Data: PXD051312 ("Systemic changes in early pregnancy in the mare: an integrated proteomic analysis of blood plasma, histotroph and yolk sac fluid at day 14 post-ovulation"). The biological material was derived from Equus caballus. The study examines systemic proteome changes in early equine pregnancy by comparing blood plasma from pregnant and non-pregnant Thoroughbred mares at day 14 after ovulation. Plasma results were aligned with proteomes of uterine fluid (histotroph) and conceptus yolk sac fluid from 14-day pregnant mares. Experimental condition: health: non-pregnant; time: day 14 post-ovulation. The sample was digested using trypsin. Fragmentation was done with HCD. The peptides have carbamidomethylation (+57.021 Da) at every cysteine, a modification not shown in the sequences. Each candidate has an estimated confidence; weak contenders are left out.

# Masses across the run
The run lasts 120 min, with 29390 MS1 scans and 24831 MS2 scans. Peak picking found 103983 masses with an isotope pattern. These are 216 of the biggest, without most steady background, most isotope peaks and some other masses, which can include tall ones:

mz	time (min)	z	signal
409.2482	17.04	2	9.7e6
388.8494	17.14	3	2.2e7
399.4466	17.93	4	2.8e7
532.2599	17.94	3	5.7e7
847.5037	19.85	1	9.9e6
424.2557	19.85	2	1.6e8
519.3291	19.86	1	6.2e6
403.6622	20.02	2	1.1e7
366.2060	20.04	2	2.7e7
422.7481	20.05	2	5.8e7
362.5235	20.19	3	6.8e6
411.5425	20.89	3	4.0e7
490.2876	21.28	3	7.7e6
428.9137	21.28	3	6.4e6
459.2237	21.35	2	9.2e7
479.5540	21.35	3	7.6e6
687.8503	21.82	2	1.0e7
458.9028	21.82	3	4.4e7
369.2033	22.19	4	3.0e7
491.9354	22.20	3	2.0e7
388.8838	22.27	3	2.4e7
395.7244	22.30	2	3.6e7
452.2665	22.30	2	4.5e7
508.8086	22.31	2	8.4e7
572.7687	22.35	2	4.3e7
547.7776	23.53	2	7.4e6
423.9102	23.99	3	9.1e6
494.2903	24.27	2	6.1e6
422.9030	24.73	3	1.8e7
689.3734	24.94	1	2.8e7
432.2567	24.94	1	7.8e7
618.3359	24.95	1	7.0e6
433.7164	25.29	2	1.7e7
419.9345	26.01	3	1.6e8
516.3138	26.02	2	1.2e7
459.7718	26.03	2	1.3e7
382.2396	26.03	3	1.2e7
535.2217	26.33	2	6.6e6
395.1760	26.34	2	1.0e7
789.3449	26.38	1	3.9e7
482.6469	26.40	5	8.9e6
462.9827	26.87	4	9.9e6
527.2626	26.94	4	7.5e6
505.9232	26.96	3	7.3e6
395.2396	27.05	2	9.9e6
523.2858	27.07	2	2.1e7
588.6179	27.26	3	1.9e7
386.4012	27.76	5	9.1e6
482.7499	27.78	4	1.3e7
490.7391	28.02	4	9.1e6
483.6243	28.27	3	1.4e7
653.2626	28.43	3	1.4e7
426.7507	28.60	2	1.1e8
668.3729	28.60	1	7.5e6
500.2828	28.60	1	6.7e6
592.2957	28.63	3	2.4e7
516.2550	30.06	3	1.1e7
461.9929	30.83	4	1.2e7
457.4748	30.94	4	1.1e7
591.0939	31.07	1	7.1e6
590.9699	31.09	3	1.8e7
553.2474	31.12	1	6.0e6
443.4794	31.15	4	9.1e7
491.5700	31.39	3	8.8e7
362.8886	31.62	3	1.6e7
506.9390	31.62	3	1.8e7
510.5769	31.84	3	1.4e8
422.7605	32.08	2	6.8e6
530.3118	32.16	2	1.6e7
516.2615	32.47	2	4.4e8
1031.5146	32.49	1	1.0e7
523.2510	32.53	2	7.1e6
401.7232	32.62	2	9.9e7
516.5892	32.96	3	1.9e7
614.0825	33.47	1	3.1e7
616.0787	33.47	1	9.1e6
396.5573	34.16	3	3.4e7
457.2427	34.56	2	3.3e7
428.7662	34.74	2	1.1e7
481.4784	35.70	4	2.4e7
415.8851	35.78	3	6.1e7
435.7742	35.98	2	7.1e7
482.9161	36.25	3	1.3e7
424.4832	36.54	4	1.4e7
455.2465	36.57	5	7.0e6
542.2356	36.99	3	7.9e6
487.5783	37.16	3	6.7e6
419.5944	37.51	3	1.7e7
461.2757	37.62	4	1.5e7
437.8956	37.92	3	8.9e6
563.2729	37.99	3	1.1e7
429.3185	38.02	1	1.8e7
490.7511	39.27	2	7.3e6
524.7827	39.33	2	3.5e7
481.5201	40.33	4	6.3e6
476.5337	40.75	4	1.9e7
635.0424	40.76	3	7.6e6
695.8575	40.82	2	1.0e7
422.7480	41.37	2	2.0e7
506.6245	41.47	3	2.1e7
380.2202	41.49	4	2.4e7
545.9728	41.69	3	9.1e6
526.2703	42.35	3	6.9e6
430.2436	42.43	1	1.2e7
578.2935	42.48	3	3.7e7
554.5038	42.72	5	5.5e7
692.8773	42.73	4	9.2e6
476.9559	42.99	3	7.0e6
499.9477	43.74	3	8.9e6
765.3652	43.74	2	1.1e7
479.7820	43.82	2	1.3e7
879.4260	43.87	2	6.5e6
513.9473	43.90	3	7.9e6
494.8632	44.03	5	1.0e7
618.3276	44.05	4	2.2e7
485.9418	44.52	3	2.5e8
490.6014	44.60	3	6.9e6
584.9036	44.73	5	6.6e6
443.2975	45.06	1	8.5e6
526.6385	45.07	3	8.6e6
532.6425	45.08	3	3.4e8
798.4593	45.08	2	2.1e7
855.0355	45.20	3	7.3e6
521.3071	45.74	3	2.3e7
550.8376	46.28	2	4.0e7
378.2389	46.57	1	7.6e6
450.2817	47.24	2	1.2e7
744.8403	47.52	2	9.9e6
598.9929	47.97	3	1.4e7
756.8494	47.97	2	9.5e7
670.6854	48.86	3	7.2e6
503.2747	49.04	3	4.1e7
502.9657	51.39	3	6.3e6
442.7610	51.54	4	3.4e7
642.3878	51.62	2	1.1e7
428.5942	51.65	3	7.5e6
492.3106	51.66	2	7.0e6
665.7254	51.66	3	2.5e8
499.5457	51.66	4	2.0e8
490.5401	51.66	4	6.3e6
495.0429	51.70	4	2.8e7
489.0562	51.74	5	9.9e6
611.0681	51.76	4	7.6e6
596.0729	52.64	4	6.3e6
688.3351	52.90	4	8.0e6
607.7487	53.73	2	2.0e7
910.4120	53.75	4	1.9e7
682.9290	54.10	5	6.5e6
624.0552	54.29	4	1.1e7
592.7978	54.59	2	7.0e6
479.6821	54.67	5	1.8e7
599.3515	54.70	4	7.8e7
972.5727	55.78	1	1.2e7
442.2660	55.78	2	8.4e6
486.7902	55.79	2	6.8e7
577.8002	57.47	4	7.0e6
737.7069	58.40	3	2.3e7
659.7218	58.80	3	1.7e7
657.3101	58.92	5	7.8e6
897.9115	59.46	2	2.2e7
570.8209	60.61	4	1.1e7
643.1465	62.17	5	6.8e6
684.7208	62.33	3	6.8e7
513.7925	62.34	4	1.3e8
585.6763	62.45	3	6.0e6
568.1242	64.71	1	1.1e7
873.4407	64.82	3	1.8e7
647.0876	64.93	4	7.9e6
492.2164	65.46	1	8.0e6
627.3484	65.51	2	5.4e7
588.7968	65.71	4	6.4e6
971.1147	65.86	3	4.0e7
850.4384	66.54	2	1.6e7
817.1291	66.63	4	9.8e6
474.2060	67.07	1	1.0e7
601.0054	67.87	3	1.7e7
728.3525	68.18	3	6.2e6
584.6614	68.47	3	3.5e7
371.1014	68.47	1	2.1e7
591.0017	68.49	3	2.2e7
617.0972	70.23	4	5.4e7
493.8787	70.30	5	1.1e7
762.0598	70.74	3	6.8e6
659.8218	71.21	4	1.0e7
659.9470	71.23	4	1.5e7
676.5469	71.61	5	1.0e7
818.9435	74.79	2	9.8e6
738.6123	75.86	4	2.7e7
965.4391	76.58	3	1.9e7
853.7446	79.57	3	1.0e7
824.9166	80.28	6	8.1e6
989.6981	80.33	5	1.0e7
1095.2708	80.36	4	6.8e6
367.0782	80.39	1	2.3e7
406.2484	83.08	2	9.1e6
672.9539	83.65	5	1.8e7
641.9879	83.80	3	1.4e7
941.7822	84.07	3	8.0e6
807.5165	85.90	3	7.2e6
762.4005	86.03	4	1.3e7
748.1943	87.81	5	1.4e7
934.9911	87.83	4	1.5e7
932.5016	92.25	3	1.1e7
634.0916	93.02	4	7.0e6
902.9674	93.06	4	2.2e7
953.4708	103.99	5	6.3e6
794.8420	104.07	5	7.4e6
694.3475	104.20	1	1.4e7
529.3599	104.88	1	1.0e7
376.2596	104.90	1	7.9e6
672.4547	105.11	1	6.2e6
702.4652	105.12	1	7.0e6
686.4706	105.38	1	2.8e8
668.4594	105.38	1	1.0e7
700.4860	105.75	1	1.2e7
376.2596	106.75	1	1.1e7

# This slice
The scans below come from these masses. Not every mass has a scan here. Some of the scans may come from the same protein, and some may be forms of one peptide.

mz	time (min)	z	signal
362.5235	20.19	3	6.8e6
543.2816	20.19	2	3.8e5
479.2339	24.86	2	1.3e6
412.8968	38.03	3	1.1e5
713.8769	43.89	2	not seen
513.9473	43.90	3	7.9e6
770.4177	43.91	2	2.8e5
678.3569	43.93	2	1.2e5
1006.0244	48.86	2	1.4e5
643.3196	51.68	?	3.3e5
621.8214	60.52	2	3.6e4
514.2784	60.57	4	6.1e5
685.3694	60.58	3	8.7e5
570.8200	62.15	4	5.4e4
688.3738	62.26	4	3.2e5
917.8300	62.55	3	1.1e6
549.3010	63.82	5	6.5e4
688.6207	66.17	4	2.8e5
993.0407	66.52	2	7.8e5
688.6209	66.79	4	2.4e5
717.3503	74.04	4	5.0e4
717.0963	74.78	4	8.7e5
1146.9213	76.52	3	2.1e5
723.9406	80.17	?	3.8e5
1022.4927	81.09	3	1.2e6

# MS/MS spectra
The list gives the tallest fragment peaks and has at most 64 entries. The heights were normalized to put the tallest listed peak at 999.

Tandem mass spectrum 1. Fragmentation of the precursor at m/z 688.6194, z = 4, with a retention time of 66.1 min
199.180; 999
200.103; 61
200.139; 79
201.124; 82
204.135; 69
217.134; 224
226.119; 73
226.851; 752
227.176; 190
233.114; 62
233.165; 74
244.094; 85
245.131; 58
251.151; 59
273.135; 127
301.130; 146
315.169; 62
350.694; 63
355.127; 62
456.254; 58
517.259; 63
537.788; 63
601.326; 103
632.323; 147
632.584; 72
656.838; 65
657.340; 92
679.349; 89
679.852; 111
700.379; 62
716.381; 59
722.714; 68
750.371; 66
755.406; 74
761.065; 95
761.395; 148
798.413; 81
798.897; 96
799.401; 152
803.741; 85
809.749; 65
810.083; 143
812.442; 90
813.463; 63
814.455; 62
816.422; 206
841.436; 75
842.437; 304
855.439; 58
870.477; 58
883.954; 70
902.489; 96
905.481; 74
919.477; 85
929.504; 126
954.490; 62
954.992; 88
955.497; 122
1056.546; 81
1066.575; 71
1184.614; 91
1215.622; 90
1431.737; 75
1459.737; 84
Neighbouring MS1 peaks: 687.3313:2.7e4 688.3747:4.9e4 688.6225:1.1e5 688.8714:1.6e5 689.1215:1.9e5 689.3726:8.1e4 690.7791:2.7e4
Proposed peptide: IIPFN(deam)RIAIGEGQQFHLGAAKQAGDV (confidence 50%) or IIPFNRIAIGEGQ(deam)QFHLGAAKQAGDV (confidence 10%) or IIPFNRIAIGEGQQ(deam)FHLGAAKQAGDV (confidence 10%)
The fragments leave the site open.
Source protein: Fibrinogen gamma chain (FGG, F6W2Y1), if the peptide is right
Fragment matches, assuming the first: a2 at 199.180; y24³⁺ at 842.437; y9 at 816.422; b2 at 227.176; y9-NH3 at 799.401; b14-NH3²⁺ at 761.395; y23³⁺ at 810.083; y10 at 929.504; y22³⁺ at 761.065; internal GEG at 244.094; y9-H2O at 798.413; y11 at 1066.575; y21³⁺ at 722.714; internal PFN(deam)RIA at 700.379; y2 at 233.114; internal GAA at 200.103; y10-H2O²⁺ at 456.254

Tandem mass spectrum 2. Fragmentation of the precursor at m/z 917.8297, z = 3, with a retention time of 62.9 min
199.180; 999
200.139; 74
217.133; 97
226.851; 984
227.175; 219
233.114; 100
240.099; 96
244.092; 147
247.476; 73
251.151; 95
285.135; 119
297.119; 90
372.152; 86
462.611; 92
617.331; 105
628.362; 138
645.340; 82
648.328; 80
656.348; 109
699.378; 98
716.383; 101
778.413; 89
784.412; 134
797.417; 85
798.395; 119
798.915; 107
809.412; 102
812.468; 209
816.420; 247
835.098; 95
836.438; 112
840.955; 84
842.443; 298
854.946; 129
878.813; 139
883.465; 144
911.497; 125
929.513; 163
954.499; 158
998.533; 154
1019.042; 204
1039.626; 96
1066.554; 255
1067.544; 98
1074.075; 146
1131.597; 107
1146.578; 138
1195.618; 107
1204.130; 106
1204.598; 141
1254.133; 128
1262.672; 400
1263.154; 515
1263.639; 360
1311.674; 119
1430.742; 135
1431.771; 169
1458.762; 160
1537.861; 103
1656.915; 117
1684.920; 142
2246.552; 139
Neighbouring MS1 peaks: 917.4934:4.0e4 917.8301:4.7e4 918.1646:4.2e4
Proposed peptide: IIPFNRIAIGEGQQFHLGAAKQAGDV picked at isotope +1 (confidence 90%)
Source protein: Fibrinogen gamma chain (FGG, F6W2Y1)
Fragment matches: a2 at 199.180; y24²⁺ at 1262.672; y11 at 1066.554; y9 at 816.420; b2 at 227.175; y10 at 929.513; internal GEG at 244.092; b15 at 1684.920; internal PFNRI at 628.362; y24-NH3²⁺ at 1254.133; b16²⁺ at 911.497; y9-H2O at 798.395; y12-H2O at 1195.618; y22-H2O²⁺ at 1131.597; y6 at 617.331; b14 at 1537.861; y2 at 233.114; internal GEGQ at 372.152

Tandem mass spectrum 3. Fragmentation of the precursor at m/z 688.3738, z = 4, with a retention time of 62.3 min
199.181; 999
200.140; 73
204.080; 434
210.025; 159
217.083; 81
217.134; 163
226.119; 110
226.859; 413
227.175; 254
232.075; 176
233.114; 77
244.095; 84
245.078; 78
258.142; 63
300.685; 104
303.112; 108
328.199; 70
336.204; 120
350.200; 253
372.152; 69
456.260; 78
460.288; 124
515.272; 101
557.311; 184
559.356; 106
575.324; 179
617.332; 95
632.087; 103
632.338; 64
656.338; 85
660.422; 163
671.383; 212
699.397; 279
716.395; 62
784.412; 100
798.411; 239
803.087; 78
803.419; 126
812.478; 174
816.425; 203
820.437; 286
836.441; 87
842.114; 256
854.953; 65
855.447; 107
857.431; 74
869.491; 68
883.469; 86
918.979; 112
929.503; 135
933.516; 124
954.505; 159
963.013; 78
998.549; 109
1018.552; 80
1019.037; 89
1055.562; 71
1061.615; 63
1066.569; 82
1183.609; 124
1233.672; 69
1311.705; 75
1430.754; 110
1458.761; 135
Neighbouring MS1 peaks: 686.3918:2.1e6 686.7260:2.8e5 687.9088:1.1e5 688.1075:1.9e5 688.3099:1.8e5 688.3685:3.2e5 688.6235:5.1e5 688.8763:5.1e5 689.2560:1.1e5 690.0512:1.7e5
Proposed peptide: IIPFNRIAIGEGQQFHLGAAKQAGDV (confidence 60%)
Source protein: Fibrinogen gamma chain (FGG, F6W2Y1), if the peptide is right
Fragment matches: a2 at 199.181; internal PFNRIA at 699.397; y24³⁺ at 842.114; b2 at 227.175; y9-H2O at 798.411; y9 at 816.425; y10 at 929.503; internal PFNR at 515.272; y6 at 617.332; internal GEG at 244.095; y11 at 1066.569; y2 at 233.114; internal AKQ at 328.199; internal GEGQ at 372.152

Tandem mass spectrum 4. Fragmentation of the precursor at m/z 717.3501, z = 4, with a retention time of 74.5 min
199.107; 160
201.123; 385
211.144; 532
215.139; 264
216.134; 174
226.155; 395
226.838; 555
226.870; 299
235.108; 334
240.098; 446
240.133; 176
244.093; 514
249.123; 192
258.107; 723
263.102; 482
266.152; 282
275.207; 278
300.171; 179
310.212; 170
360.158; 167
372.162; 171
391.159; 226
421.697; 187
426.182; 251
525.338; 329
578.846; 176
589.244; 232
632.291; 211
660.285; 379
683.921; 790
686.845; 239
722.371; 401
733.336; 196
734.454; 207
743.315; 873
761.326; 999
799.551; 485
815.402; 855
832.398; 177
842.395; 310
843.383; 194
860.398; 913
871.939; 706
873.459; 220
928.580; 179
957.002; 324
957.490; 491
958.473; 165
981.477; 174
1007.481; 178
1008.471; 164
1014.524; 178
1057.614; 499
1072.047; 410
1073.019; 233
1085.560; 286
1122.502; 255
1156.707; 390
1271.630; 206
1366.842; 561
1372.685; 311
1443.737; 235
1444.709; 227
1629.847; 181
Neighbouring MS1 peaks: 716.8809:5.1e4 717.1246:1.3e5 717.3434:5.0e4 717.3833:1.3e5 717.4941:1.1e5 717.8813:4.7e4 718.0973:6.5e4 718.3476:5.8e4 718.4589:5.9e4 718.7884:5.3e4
Proposed peptide: SSTLNGYDN(deam)GIIWATWKSRWYSMK picked at isotope +1 (confidence 55%) or SSTLN(deam)GYDNGIIWATWKSRWYSMK picked at isotope +1 (confidence 20%) or SSTLNGYDNGIIWATWKSRWYSMK picked at isotope +2 (confidence 15%)
Deamidation and a 13C precursor both add about 1 Da.
Source protein: Fibrinogen gamma chain (FGG, F6W2Y1)
Fragment matches, assuming the first: y12²⁺ at 815.402; b3-H2O at 258.107; y13²⁺ at 871.939; y11²⁺ at 722.371; y15²⁺ at 957.002; y10 at 1372.685; y8 at 1085.560; y10²⁺ at 686.845; y11 at 1443.737; y9 at 1271.630; y16²⁺ at 1014.524

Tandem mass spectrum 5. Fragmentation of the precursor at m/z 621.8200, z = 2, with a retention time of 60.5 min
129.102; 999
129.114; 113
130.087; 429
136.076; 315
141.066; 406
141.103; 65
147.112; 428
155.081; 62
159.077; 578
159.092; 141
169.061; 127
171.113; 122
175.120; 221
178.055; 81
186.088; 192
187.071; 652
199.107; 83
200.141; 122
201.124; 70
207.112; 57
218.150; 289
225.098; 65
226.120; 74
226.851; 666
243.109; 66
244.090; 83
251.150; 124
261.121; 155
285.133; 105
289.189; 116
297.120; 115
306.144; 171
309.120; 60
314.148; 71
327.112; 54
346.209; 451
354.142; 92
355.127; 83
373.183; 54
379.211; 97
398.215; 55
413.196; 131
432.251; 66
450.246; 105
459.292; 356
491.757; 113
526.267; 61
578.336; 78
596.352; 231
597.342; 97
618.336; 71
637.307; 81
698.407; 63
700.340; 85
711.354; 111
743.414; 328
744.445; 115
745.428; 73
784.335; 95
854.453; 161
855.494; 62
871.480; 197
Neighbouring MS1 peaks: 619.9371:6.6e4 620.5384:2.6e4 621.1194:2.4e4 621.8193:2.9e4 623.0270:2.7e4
Proposed peptide: GEGQQFHLGAAK (confidence 90%)
Source protein: Fibrinogen gamma chain (FGG, F6W2Y1)
Fragment matches: y1-H2O at 129.102; b2 at 187.071; a2 at 159.077; y4 at 346.209; y1-NH3 at 130.087; y1 at 147.112; y5 at 459.292; y7 at 743.414; y2 at 218.150; y6 at 596.352; y8 at 871.480; internal GQ at 186.088; y8-NH3 at 854.453; internal QFH at 413.196; b2-H2O at 169.061; internal HL at 251.150; internal LG at 171.113; y2-H2O at 200.141; y3 at 289.189; y9-NH3²⁺ at 491.757; internal FH at 285.133; internal HLGA at 379.211; b7 at 784.335; b4-H2O at 354.142; b4-NH3 at 355.127; b3 at 244.090; internal GQQ at 314.148; y2-NH3 at 201.124; internal FHL at 398.215

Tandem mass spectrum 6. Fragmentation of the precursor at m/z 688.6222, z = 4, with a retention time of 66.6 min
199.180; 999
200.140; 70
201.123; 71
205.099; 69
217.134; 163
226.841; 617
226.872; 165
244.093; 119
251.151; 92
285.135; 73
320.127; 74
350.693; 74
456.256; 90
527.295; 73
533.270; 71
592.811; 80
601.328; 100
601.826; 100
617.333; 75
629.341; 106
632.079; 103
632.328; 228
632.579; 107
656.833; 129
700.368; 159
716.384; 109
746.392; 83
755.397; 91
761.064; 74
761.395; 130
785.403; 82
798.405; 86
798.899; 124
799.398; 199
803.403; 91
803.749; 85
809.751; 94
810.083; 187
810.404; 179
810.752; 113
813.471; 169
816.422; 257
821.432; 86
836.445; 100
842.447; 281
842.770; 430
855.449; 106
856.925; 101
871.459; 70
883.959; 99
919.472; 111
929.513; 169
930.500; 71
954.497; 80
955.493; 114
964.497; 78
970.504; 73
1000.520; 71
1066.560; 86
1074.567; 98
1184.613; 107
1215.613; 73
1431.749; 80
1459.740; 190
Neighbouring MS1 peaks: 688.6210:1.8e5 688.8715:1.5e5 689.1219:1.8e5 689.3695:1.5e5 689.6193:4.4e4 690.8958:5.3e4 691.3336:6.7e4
Proposed peptide: IIPFNRIAIGEGQQFHLGAAKQAGDV picked at isotope +1 (confidence 40%) or IIPFN(deam)RIAIGEGQQFHLGAAKQAGDV (confidence 20%)
Deamidation and a 13C precursor both add about 1 Da.
Source protein: Fibrinogen gamma chain (FGG, F6W2Y1), if the peptide is right
Fragment matches, assuming the first: a2 at 199.180; y9 at 816.422; y9-NH3 at 799.398; y23³⁺ isotope at 810.083; y10 at 929.513; internal GEG at 244.093; y17²⁺ at 856.925; y21-H2O²⁺ at 1074.567; y23³⁺ at 809.751; y10-H2O²⁺ at 456.256; y9-H2O at 798.405; y11 at 1066.560; y6 at 617.333

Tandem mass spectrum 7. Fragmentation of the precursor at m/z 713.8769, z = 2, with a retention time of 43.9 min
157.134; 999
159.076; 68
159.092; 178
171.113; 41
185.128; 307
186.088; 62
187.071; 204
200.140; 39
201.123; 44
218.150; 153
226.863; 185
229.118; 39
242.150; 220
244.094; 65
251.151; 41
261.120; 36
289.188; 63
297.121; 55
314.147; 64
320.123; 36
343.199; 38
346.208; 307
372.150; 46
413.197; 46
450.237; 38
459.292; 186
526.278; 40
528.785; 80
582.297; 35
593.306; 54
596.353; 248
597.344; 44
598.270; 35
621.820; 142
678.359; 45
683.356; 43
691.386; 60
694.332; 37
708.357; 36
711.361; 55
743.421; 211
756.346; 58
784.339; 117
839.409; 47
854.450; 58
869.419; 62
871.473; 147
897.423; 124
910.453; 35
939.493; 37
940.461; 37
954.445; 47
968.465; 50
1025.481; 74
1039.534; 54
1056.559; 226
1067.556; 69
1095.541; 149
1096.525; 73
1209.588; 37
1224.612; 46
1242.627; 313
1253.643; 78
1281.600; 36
Compared with scan 5, the neutral mass is about 184.11 Da heavier. The peaks in common include scan 5's y2, y3, y4, y5, y6, y7 and y8. Moved by the same mass: scan 5's b7 to 968.465 (b9 here).
Proposed peptide: AIGEGQQFHLGAAK (confidence 99%)
Source protein: Fibrinogen gamma chain (FGG, F6W2Y1)
Fragment matches: a2 at 157.134; y12 at 1242.627; b2 at 185.128; y4 at 346.208; y6 at 596.353; y10 at 1056.559; b3 at 242.150; y7 at 743.421; internal GE at 187.071; y5 at 459.292; y2 at 218.150; y8 at 871.473; y12²⁺ at 621.820; y10²⁺ at 528.785; internal GE-CO at 159.076; internal GEG at 244.094; internal GQQ at 314.147; y3 at 289.188; internal GQ at 186.088; y8-NH3 at 854.450; y11²⁺ at 593.306; y10-NH3 at 1039.534; b9 at 968.465; y12-H2O at 1224.612; internal QFH at 413.197; internal GEGQ at 372.150; y13²⁺ at 678.359; y2-NH3 at 201.123; internal IG at 171.113; internal HL at 251.151; internal QFHL at 526.278; y2-H2O at 200.140; b12 at 1209.588; a9 at 940.461

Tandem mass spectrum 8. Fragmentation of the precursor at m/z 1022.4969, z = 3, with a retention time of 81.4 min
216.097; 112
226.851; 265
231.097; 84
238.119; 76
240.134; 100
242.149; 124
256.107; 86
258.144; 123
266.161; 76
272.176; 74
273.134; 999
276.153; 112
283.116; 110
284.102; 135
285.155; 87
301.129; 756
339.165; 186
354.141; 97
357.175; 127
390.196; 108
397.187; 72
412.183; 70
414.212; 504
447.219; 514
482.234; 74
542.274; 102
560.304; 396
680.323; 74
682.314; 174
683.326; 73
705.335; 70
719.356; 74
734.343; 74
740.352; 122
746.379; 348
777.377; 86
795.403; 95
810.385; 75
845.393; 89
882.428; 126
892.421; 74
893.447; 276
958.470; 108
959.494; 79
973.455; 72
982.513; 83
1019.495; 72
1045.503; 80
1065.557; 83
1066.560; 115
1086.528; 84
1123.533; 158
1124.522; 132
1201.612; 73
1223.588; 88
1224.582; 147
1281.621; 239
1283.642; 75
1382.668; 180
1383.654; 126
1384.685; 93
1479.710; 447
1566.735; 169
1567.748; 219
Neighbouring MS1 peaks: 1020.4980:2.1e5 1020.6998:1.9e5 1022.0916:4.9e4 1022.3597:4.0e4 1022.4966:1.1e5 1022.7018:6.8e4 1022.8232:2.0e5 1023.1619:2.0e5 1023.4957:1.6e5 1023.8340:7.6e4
Proposed peptide: NWIQYKEGFGYLSPTGTTEFWLGNEK (confidence 99%)
Source protein: Fibrinogen gamma chain (FGG, F6W2Y1)
Fragment matches: a2 at 273.134; b2 at 301.129; y4 at 447.219; b3 at 414.212; y13 at 1479.710; y5 at 560.304; y6 at 746.379; y7 at 893.447; y11 at 1281.621; y14 isotope at 1567.748; y12 at 1382.668; y14 at 1566.735; y9 at 1123.533; y10 at 1224.582; b2-NH3 at 284.102; internal PTGT at 357.175; internal IQ at 242.149; y2-H2O at 258.144; y13²⁺ at 740.352; y2 at 276.153; b2-H2O at 283.116; y3 at 390.196; b4 at 542.274; b10 at 1223.588; internal LGN at 285.155; internal TE at 231.097; y12-NH3²⁺ at 683.326; b3-NH3 at 397.187; b8 at 1019.495; b5 at 705.335

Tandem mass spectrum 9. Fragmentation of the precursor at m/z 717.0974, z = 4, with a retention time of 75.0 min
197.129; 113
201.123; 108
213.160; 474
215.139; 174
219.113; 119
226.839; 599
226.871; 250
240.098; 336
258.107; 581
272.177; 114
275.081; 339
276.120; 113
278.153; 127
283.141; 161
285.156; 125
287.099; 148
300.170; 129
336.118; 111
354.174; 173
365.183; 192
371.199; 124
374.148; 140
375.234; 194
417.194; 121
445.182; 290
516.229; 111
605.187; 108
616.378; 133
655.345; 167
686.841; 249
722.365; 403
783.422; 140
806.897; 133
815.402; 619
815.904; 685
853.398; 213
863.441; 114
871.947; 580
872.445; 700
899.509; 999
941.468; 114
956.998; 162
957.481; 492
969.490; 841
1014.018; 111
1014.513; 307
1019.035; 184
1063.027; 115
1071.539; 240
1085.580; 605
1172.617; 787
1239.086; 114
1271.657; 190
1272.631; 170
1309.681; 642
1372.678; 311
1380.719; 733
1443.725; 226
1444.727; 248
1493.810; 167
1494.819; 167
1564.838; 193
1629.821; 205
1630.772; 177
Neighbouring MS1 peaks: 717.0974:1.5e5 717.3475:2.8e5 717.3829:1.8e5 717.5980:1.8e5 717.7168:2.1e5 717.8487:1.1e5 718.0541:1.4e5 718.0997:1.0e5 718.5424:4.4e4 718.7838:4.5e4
Proposed peptide: SSTLN(deam)GYDNGIIWATWKSRWYSMK (confidence 65%) or SSTLNGYDN(deam)GIIWATWKSRWYSMK (confidence 25%)
The fragments leave the site open.
Source protein: Fibrinogen gamma chain (FGG, F6W2Y1)
Fragment matches, assuming the first: y13²⁺ isotope at 872.445; y12²⁺ isotope at 815.904; y12²⁺ at 815.402; b3-H2O at 258.107; y13²⁺ at 871.947; y11²⁺ at 722.365; y10 at 1372.678; y10²⁺ at 686.841; y11 isotope at 1444.727; y17²⁺ at 1071.539; y11 at 1443.725; y6-NH3 at 853.398; y12 at 1629.821; y3 at 365.183; y9 at 1271.657; y15²⁺ at 956.998; internal DNG at 287.099; y12-NH3²⁺ at 806.897; y2 at 278.153; internal NGI at 285.156; b4-H2O at 371.199; y17-NH3²⁺ at 1063.027; y20²⁺ at 1239.086; y13-NH3²⁺ at 863.441; b3 at 276.120; internal N(deam)GY at 336.118; y16²⁺ at 1014.018

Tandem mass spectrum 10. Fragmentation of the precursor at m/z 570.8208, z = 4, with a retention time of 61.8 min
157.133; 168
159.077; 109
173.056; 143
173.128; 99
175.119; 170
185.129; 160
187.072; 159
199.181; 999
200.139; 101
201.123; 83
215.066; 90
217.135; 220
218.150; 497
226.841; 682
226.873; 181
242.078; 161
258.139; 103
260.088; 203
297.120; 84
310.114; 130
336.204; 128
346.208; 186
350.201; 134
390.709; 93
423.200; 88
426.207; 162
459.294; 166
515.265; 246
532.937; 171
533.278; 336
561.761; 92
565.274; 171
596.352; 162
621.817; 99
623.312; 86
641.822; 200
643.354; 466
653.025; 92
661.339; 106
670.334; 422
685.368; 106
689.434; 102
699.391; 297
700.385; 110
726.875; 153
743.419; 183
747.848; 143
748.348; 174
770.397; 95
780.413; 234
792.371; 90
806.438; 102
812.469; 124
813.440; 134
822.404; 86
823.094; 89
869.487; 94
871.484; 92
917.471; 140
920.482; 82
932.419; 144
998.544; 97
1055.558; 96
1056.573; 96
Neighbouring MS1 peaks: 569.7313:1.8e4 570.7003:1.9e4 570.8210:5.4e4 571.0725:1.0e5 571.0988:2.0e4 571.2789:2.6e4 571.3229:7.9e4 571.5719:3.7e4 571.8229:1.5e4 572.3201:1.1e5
Relative to scan 7, this peptide measures about 853.51 Da heavier. The peaks in common include scan 7's y2, y4, y5, y6, y7, y8, y10 and y12²⁺.
Proposed peptide: IIPFNRIAIGEGQQFHLGAAK (confidence 99%)
Source protein: Fibrinogen gamma chain (FGG, F6W2Y1)
Fragment matches: a2 at 199.181; y2 at 218.150; internal PFNRIA at 699.391; y4 at 346.208; y7 at 743.419; y5 at 459.294; y6 at 596.352; y19³⁺ at 685.368; y2-H2O at 200.139; y12²⁺ at 621.817; y10 at 1056.573; y8 at 871.484; y18³⁺ at 653.025; y2-NH3 at 201.123

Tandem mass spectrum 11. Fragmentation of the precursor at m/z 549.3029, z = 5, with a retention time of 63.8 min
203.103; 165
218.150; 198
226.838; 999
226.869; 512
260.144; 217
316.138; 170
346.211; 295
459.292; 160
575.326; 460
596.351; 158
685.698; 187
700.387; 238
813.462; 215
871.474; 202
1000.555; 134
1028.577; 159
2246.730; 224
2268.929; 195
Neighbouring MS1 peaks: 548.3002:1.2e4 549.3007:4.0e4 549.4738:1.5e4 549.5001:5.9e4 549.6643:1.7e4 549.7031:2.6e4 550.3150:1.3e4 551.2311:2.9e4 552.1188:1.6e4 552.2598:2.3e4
Proposed peptide: TTMKIIPFNRIAIGEGQQFHLGAAK picked at isotope +1 (confidence 60%) or TTMKIIPFN(deam)RIAIGEGQQFHLGAAK (confidence 20%) or TTMKIIPFNRIAIGEGQ(deam)QFHLGAAK (confidence 5%)
Deamidation and a 13C precursor both add about 1 Da.
Source protein: Fibrinogen gamma chain (FGG, F6W2Y1)
Fragment matches, assuming the first: b5 at 575.326; y4 at 346.211; internal MK at 260.144; y8 at 871.474; y2 at 218.150; b3-H2O at 316.138; b2 at 203.103; y5 at 459.292; b9-H2O at 1028.577; y6 at 596.351

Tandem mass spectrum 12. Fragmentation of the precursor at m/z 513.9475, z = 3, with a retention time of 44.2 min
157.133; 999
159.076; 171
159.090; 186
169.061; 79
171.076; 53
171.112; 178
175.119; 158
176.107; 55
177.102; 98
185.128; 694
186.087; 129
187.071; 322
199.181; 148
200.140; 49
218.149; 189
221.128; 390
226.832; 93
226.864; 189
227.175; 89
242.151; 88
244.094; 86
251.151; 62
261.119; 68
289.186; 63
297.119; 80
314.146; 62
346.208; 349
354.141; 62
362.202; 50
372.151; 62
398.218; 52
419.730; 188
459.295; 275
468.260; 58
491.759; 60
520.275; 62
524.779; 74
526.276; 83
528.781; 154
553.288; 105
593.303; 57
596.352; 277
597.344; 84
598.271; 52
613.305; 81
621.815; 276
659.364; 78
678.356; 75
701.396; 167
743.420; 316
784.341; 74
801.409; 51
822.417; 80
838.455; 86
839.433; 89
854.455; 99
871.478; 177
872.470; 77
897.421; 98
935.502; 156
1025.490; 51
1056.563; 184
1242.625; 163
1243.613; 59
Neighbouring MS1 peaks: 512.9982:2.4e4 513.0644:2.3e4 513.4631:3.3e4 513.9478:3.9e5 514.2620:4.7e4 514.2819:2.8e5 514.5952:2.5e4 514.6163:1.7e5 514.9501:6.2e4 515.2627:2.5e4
Relative to scan 7, the neutral mass is about 113.08 Da heavier. The peaks in common include scan 7's y7, y8, y10, y10²⁺, y11²⁺, y12, y12²⁺ and y13²⁺.
Proposed peptide: IAIGEGQQFHLGAAK (confidence 99%)
Source protein: Fibrinogen gamma chain (FGG, F6W2Y1)
Fragment matches: a2 at 157.133; b2 at 185.128; y4 at 346.208; internal GE at 187.071; y7 at 743.420; y6 at 596.352; y12²⁺ at 621.815; y5 at 459.295; y2 at 218.149; y10 at 1056.563; internal IG at 171.112; y8 at 871.478; internal GE-CO at 159.076; y12 at 1242.625; y10²⁺ at 528.781; internal GQ at 186.087; y8-NH3 at 854.455; internal AIG at 242.151; internal GEG at 244.094; internal QFHL at 526.276; y12-NH3²⁺ at 613.305; internal GE-H2O at 169.061; y13²⁺ at 678.356; y3 at 289.186; y10-NH3²⁺ at 520.275; internal GEGQ at 372.151; internal HL at 251.151; internal GQQ at 314.146; y9-NH3²⁺ at 491.759; y11²⁺ at 593.303; internal FHL at 398.218; y2-H2O at 200.140

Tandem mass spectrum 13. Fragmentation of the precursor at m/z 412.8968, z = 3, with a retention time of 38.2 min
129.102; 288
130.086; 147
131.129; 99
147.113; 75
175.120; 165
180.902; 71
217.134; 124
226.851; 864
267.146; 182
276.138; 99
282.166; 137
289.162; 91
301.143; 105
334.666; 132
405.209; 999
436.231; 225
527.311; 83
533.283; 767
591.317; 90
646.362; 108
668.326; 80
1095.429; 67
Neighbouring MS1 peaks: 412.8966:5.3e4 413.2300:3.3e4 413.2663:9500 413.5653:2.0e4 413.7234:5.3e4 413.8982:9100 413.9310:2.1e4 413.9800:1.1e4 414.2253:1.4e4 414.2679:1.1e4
Proposed peptide: TTM(ox)KIIPFNR (confidence 99%)
Source protein: Fibrinogen gamma chain (FGG, F6W2Y1)
Fragment matches: y4 at 533.283; y3 at 436.231; y4²⁺ at 267.146; y1 at 175.120; y5 at 646.362; y2 at 289.162; b5 at 591.317

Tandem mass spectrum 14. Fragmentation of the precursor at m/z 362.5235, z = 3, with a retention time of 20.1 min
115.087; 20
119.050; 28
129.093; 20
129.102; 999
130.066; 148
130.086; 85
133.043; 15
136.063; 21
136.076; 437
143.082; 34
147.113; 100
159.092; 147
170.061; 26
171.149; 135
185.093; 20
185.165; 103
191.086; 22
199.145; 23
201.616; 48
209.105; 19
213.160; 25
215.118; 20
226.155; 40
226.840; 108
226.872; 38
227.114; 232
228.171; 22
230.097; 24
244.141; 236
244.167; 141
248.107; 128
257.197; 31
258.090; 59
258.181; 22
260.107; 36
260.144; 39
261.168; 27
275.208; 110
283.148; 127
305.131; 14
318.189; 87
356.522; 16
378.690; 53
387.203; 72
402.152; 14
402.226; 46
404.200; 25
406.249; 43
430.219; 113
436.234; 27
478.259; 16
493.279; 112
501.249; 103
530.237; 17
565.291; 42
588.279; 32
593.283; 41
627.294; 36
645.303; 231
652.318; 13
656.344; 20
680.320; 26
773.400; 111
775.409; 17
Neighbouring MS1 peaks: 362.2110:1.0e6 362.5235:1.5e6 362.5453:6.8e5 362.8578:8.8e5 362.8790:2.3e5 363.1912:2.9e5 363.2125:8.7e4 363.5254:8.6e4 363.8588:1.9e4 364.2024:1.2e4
Proposed peptide: SRWYSMKK (confidence 99%)
Source protein: Fibrinogen gamma chain (FGG, F6W2Y1)
Fragment matches: y1-H2O at 129.102; imm(Y) at 136.076; b2 at 244.141; b2-NH3 at 227.114; imm(W) at 159.092; b3 at 430.219; y4 at 493.279; y2 at 275.208; y1 at 147.113; y1-NH3 at 130.086; a3 at 402.226; y3 at 406.249; a4 at 565.291; b4 at 593.283; y2-H2O at 257.197; b5 at 680.320; y2-NH3 at 258.181; y5 at 656.344; precursor-H2O³⁺ at 356.522; a5 at 652.318

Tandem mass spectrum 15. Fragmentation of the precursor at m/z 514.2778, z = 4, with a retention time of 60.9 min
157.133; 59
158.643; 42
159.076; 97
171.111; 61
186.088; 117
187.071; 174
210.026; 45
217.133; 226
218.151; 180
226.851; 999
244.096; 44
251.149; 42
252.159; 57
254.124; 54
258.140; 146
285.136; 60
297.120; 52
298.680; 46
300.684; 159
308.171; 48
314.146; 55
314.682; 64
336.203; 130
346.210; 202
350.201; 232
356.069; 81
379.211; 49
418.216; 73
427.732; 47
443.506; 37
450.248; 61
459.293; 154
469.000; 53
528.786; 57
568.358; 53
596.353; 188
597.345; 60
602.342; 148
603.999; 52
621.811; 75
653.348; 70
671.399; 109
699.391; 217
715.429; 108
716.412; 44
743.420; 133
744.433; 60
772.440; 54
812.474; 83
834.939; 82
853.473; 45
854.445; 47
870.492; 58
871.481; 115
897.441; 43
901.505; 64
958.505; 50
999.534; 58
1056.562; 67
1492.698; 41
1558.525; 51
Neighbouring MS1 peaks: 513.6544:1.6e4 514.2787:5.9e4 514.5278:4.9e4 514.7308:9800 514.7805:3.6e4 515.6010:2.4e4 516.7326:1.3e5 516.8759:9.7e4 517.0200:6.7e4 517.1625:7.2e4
Relative to scan 10, the neutral mass is about 226.17 Da lighter. Recurring here: scan 10's y2, y4, y5, y6, y7, y8, y10 and y12²⁺.
Proposed peptide: PFNRIAIGEGQQFHLGAAK (confidence 99%)
Source protein: Fibrinogen gamma chain (FGG, F6W2Y1)
Fragment matches: b6²⁺ at 350.201; a2 at 217.133; b6 at 699.391; y4 at 346.210; y6 at 596.353; y2 at 218.151; y5 at 459.293; b4²⁺ at 258.140; y7 at 743.420; y8 at 871.481; a6 at 671.399; b7 at 812.474; y12²⁺ at 621.811; y10 at 1056.562; b5²⁺ at 314.682; y9 at 999.534; y10²⁺ at 528.786; internal GQQ at 314.146; y17³⁺ at 603.999; internal HLGA at 379.211; internal HLG at 308.171; y8-NH3 at 854.445; y8-NH3²⁺ at 427.732; y6²⁺ at 298.680; internal GEG at 244.096

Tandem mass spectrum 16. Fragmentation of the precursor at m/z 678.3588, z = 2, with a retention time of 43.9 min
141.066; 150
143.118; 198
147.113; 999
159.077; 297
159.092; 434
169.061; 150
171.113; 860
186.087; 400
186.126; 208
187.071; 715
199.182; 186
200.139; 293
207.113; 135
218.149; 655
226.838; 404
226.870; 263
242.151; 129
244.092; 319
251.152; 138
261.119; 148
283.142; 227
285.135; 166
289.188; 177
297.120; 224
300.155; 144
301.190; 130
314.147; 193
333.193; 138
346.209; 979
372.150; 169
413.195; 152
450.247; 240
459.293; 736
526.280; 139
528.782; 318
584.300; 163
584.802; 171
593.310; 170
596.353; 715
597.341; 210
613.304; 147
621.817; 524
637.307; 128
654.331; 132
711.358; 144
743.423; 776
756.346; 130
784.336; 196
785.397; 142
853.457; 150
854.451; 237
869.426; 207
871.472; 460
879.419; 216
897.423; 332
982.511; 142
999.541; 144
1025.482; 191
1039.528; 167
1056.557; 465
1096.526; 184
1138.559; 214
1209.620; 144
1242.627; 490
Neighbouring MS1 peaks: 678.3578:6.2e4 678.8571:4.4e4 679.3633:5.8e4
Against scan 7, the neutral mass is about 71.04 Da lighter. Recurring here: that scan's y6, y7, y8, y10, y10²⁺, y11²⁺, y12 and y12²⁺. Moved by the same mass: scan 7's b3 to 171.113 (b2 here), b9 to 897.423 (b8 here), b12 to 1138.559 (b11 here).
Proposed peptide: IGEGQQFHLGAAK (confidence 99%)
Source protein: Fibrinogen gamma chain (FGG, F6W2Y1)
Fragment matches: y1 at 147.113; y4 at 346.209; b2 at 171.113; y7 at 743.423; y5 at 459.293; internal GE at 187.071; y6 at 596.353; y2 at 218.149; y12²⁺ at 621.817; y12 at 1242.627; y10 at 1056.557; y8 at 871.472; internal GQ at 186.087; b8 at 897.423; internal GEG at 244.092; y10²⁺ at 528.782; internal GE-CO at 159.077; y2-H2O at 200.139; y8-NH3 at 854.451; b8-H2O at 879.419; b11 at 1138.559; a8 at 869.426; a2 at 143.118; internal GQQ at 314.147; y3 at 289.188; y11-H2O²⁺ isotope at 584.802; y11²⁺ at 593.310; internal GEGQ at 372.150; y10-NH3 at 1039.528; internal FH at 285.135; y11-H2O²⁺ at 584.300; internal QFH at 413.195; internal GE-H2O at 169.061; b6 at 613.304; b12 at 1209.620; y9 at 999.541; b3 at 300.155; y9-NH3 at 982.511; internal QFHL at 526.280; internal HL at 251.152; internal LGA at 242.151

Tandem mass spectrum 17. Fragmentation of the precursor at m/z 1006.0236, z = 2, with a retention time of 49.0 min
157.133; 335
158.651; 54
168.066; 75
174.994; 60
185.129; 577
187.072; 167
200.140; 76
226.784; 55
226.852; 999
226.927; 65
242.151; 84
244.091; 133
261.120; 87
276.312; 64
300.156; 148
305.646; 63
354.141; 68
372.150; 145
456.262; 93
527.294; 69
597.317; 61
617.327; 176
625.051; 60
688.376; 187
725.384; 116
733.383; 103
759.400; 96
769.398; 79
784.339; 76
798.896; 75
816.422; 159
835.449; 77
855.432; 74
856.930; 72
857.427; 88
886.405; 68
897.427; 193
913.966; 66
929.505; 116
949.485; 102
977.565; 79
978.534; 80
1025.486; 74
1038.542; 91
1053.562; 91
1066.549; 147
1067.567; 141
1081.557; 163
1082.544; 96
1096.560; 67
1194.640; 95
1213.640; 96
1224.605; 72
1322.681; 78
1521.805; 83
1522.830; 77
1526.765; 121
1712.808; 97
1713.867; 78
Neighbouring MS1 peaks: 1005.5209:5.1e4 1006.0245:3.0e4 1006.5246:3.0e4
Proposed peptide: IAIGEGQQFHLGAAKQAGDV picked at isotope +1 (confidence 99%)
Source protein: Fibrinogen gamma chain (FGG, F6W2Y1)
Fragment matches: b2 at 185.129; a2 at 157.133; y6 at 617.327; b10 at 1081.557; y9 at 816.422; internal IGE at 300.156; y11 at 1066.549; internal GEGQ at 372.150; internal GEG at 244.091; y15 at 1526.765; y10 at 929.505; y17 at 1712.808; y12 at 1213.640; y8 at 759.400; b11 at 1194.640; y17²⁺ isotope at 857.427; internal AIG at 242.151; b15 at 1521.805; b13 at 1322.681; y17²⁺ at 856.930

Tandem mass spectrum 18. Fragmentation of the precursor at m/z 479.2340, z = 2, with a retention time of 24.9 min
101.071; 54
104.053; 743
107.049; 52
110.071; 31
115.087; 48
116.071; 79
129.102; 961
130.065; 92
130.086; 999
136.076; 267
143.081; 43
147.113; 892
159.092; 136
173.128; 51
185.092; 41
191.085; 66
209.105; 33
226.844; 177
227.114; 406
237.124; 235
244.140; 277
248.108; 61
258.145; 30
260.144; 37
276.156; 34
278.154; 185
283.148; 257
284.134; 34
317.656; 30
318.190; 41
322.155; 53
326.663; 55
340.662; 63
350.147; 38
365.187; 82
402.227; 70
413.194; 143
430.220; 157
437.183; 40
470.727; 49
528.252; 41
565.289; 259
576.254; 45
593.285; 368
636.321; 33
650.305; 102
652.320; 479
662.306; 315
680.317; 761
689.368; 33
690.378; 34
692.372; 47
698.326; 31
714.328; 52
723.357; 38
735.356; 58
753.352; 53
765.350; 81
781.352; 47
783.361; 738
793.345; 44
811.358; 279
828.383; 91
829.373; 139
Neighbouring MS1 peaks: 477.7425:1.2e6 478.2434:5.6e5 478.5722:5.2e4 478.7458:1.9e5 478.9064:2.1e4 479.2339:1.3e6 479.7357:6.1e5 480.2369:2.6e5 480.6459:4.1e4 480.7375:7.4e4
Compared with scan 14, this peptide measures about 128.10 Da lighter. The peaks in common include that scan's b2, b3, b4, b5 and y1. Moved by the same mass: that scan's y3 to 278.154 (y2 here), y4 to 365.187 (y3 here), y5 to 528.252 (y4 here).
Proposed peptide: SRWYSMK (confidence 95%)
Source protein: Fibrinogen gamma chain (FGG, F6W2Y1)
Fragment matches: y1-NH3 at 130.086; y1-H2O at 129.102; y1 at 147.113; b5 at 680.317; imm(M) at 104.053; a6 at 783.361; a5 at 652.320; b2-NH3 at 227.114; b4 at 593.285; b5-H2O at 662.306; b6 at 811.358; b2 at 244.140; imm(Y) at 136.076; a4 at 565.289; y2 at 278.154; b3 at 430.220; b3-NH3 at 413.194; imm(W) at 159.092; y3 at 365.187; a3 at 402.227; b5²⁺ at 340.662; y5 at 714.328; precursor-NH3²⁺ at 470.727; b4-NH3 at 576.254; b6-H2O at 793.345; y4 at 528.252; internal WYS at 437.183; y2-H2O at 260.144

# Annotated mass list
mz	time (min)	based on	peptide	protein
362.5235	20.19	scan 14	SRWYSMKK	FGG
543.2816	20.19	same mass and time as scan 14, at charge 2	SRWYSMKK	FGG
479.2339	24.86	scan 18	SRWYSMK	FGG
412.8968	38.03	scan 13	TTM(ox)KIIPFNR	FGG
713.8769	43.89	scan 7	AIGEGQQFHLGAAK	FGG
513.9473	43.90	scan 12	IAIGEGQQFHLGAAK	FGG
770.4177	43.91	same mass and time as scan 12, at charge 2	IAIGEGQQFHLGAAK	FGG
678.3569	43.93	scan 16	IGEGQQFHLGAAK	FGG
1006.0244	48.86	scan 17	IAIGEGQQFHLGAAKQAGDV picked at isotope +1	FGG
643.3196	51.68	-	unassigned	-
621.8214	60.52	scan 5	GEGQQFHLGAAK	FGG
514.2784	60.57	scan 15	PFNRIAIGEGQQFHLGAAK	FGG
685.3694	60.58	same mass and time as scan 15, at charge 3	PFNRIAIGEGQQFHLGAAK	FGG
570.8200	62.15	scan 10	IIPFNRIAIGEGQQFHLGAAK	FGG
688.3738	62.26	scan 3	IIPFNRIAIGEGQQFHLGAAKQAGDV (uncertain)	FGG, if the peptide is right
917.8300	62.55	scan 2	IIPFNRIAIGEGQQFHLGAAKQAGDV picked at isotope +1	FGG
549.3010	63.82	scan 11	TTMKIIPFNRIAIGEGQQFHLGAAK picked at isotope +1 (uncertain)	FGG
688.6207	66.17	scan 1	IIPFN(deam)RIAIGEGQQFHLGAAKQAGDV (uncertain)	FGG, if the peptide is right
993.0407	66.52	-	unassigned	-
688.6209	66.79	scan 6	IIPFNRIAIGEGQQFHLGAAKQAGDV picked at isotope +1 (only a guess)	FGG, if the peptide is right
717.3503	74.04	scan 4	SSTLNGYDN(deam)GIIWATWKSRWYSMK picked at isotope +1 (uncertain)	FGG
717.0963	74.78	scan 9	SSTLN(deam)GYDNGIIWATWKSRWYSMK (site uncertain)	FGG
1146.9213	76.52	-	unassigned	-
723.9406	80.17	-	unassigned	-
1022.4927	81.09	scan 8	NWIQYKEGFGYLSPTGTTEFWLGNEK	FGG

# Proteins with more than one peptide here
- Scans 2, 4, 5, 7, 8, 9, 10, 11, 12, 13, 14, 15, 16, 17 and 18: 14 peptides of Fibrinogen gamma chain (FGG, F6W2Y1). These scans cover residues 240-265 and 390-444 of its 444 residues. Scans 1, 3 and 6 may belong here too.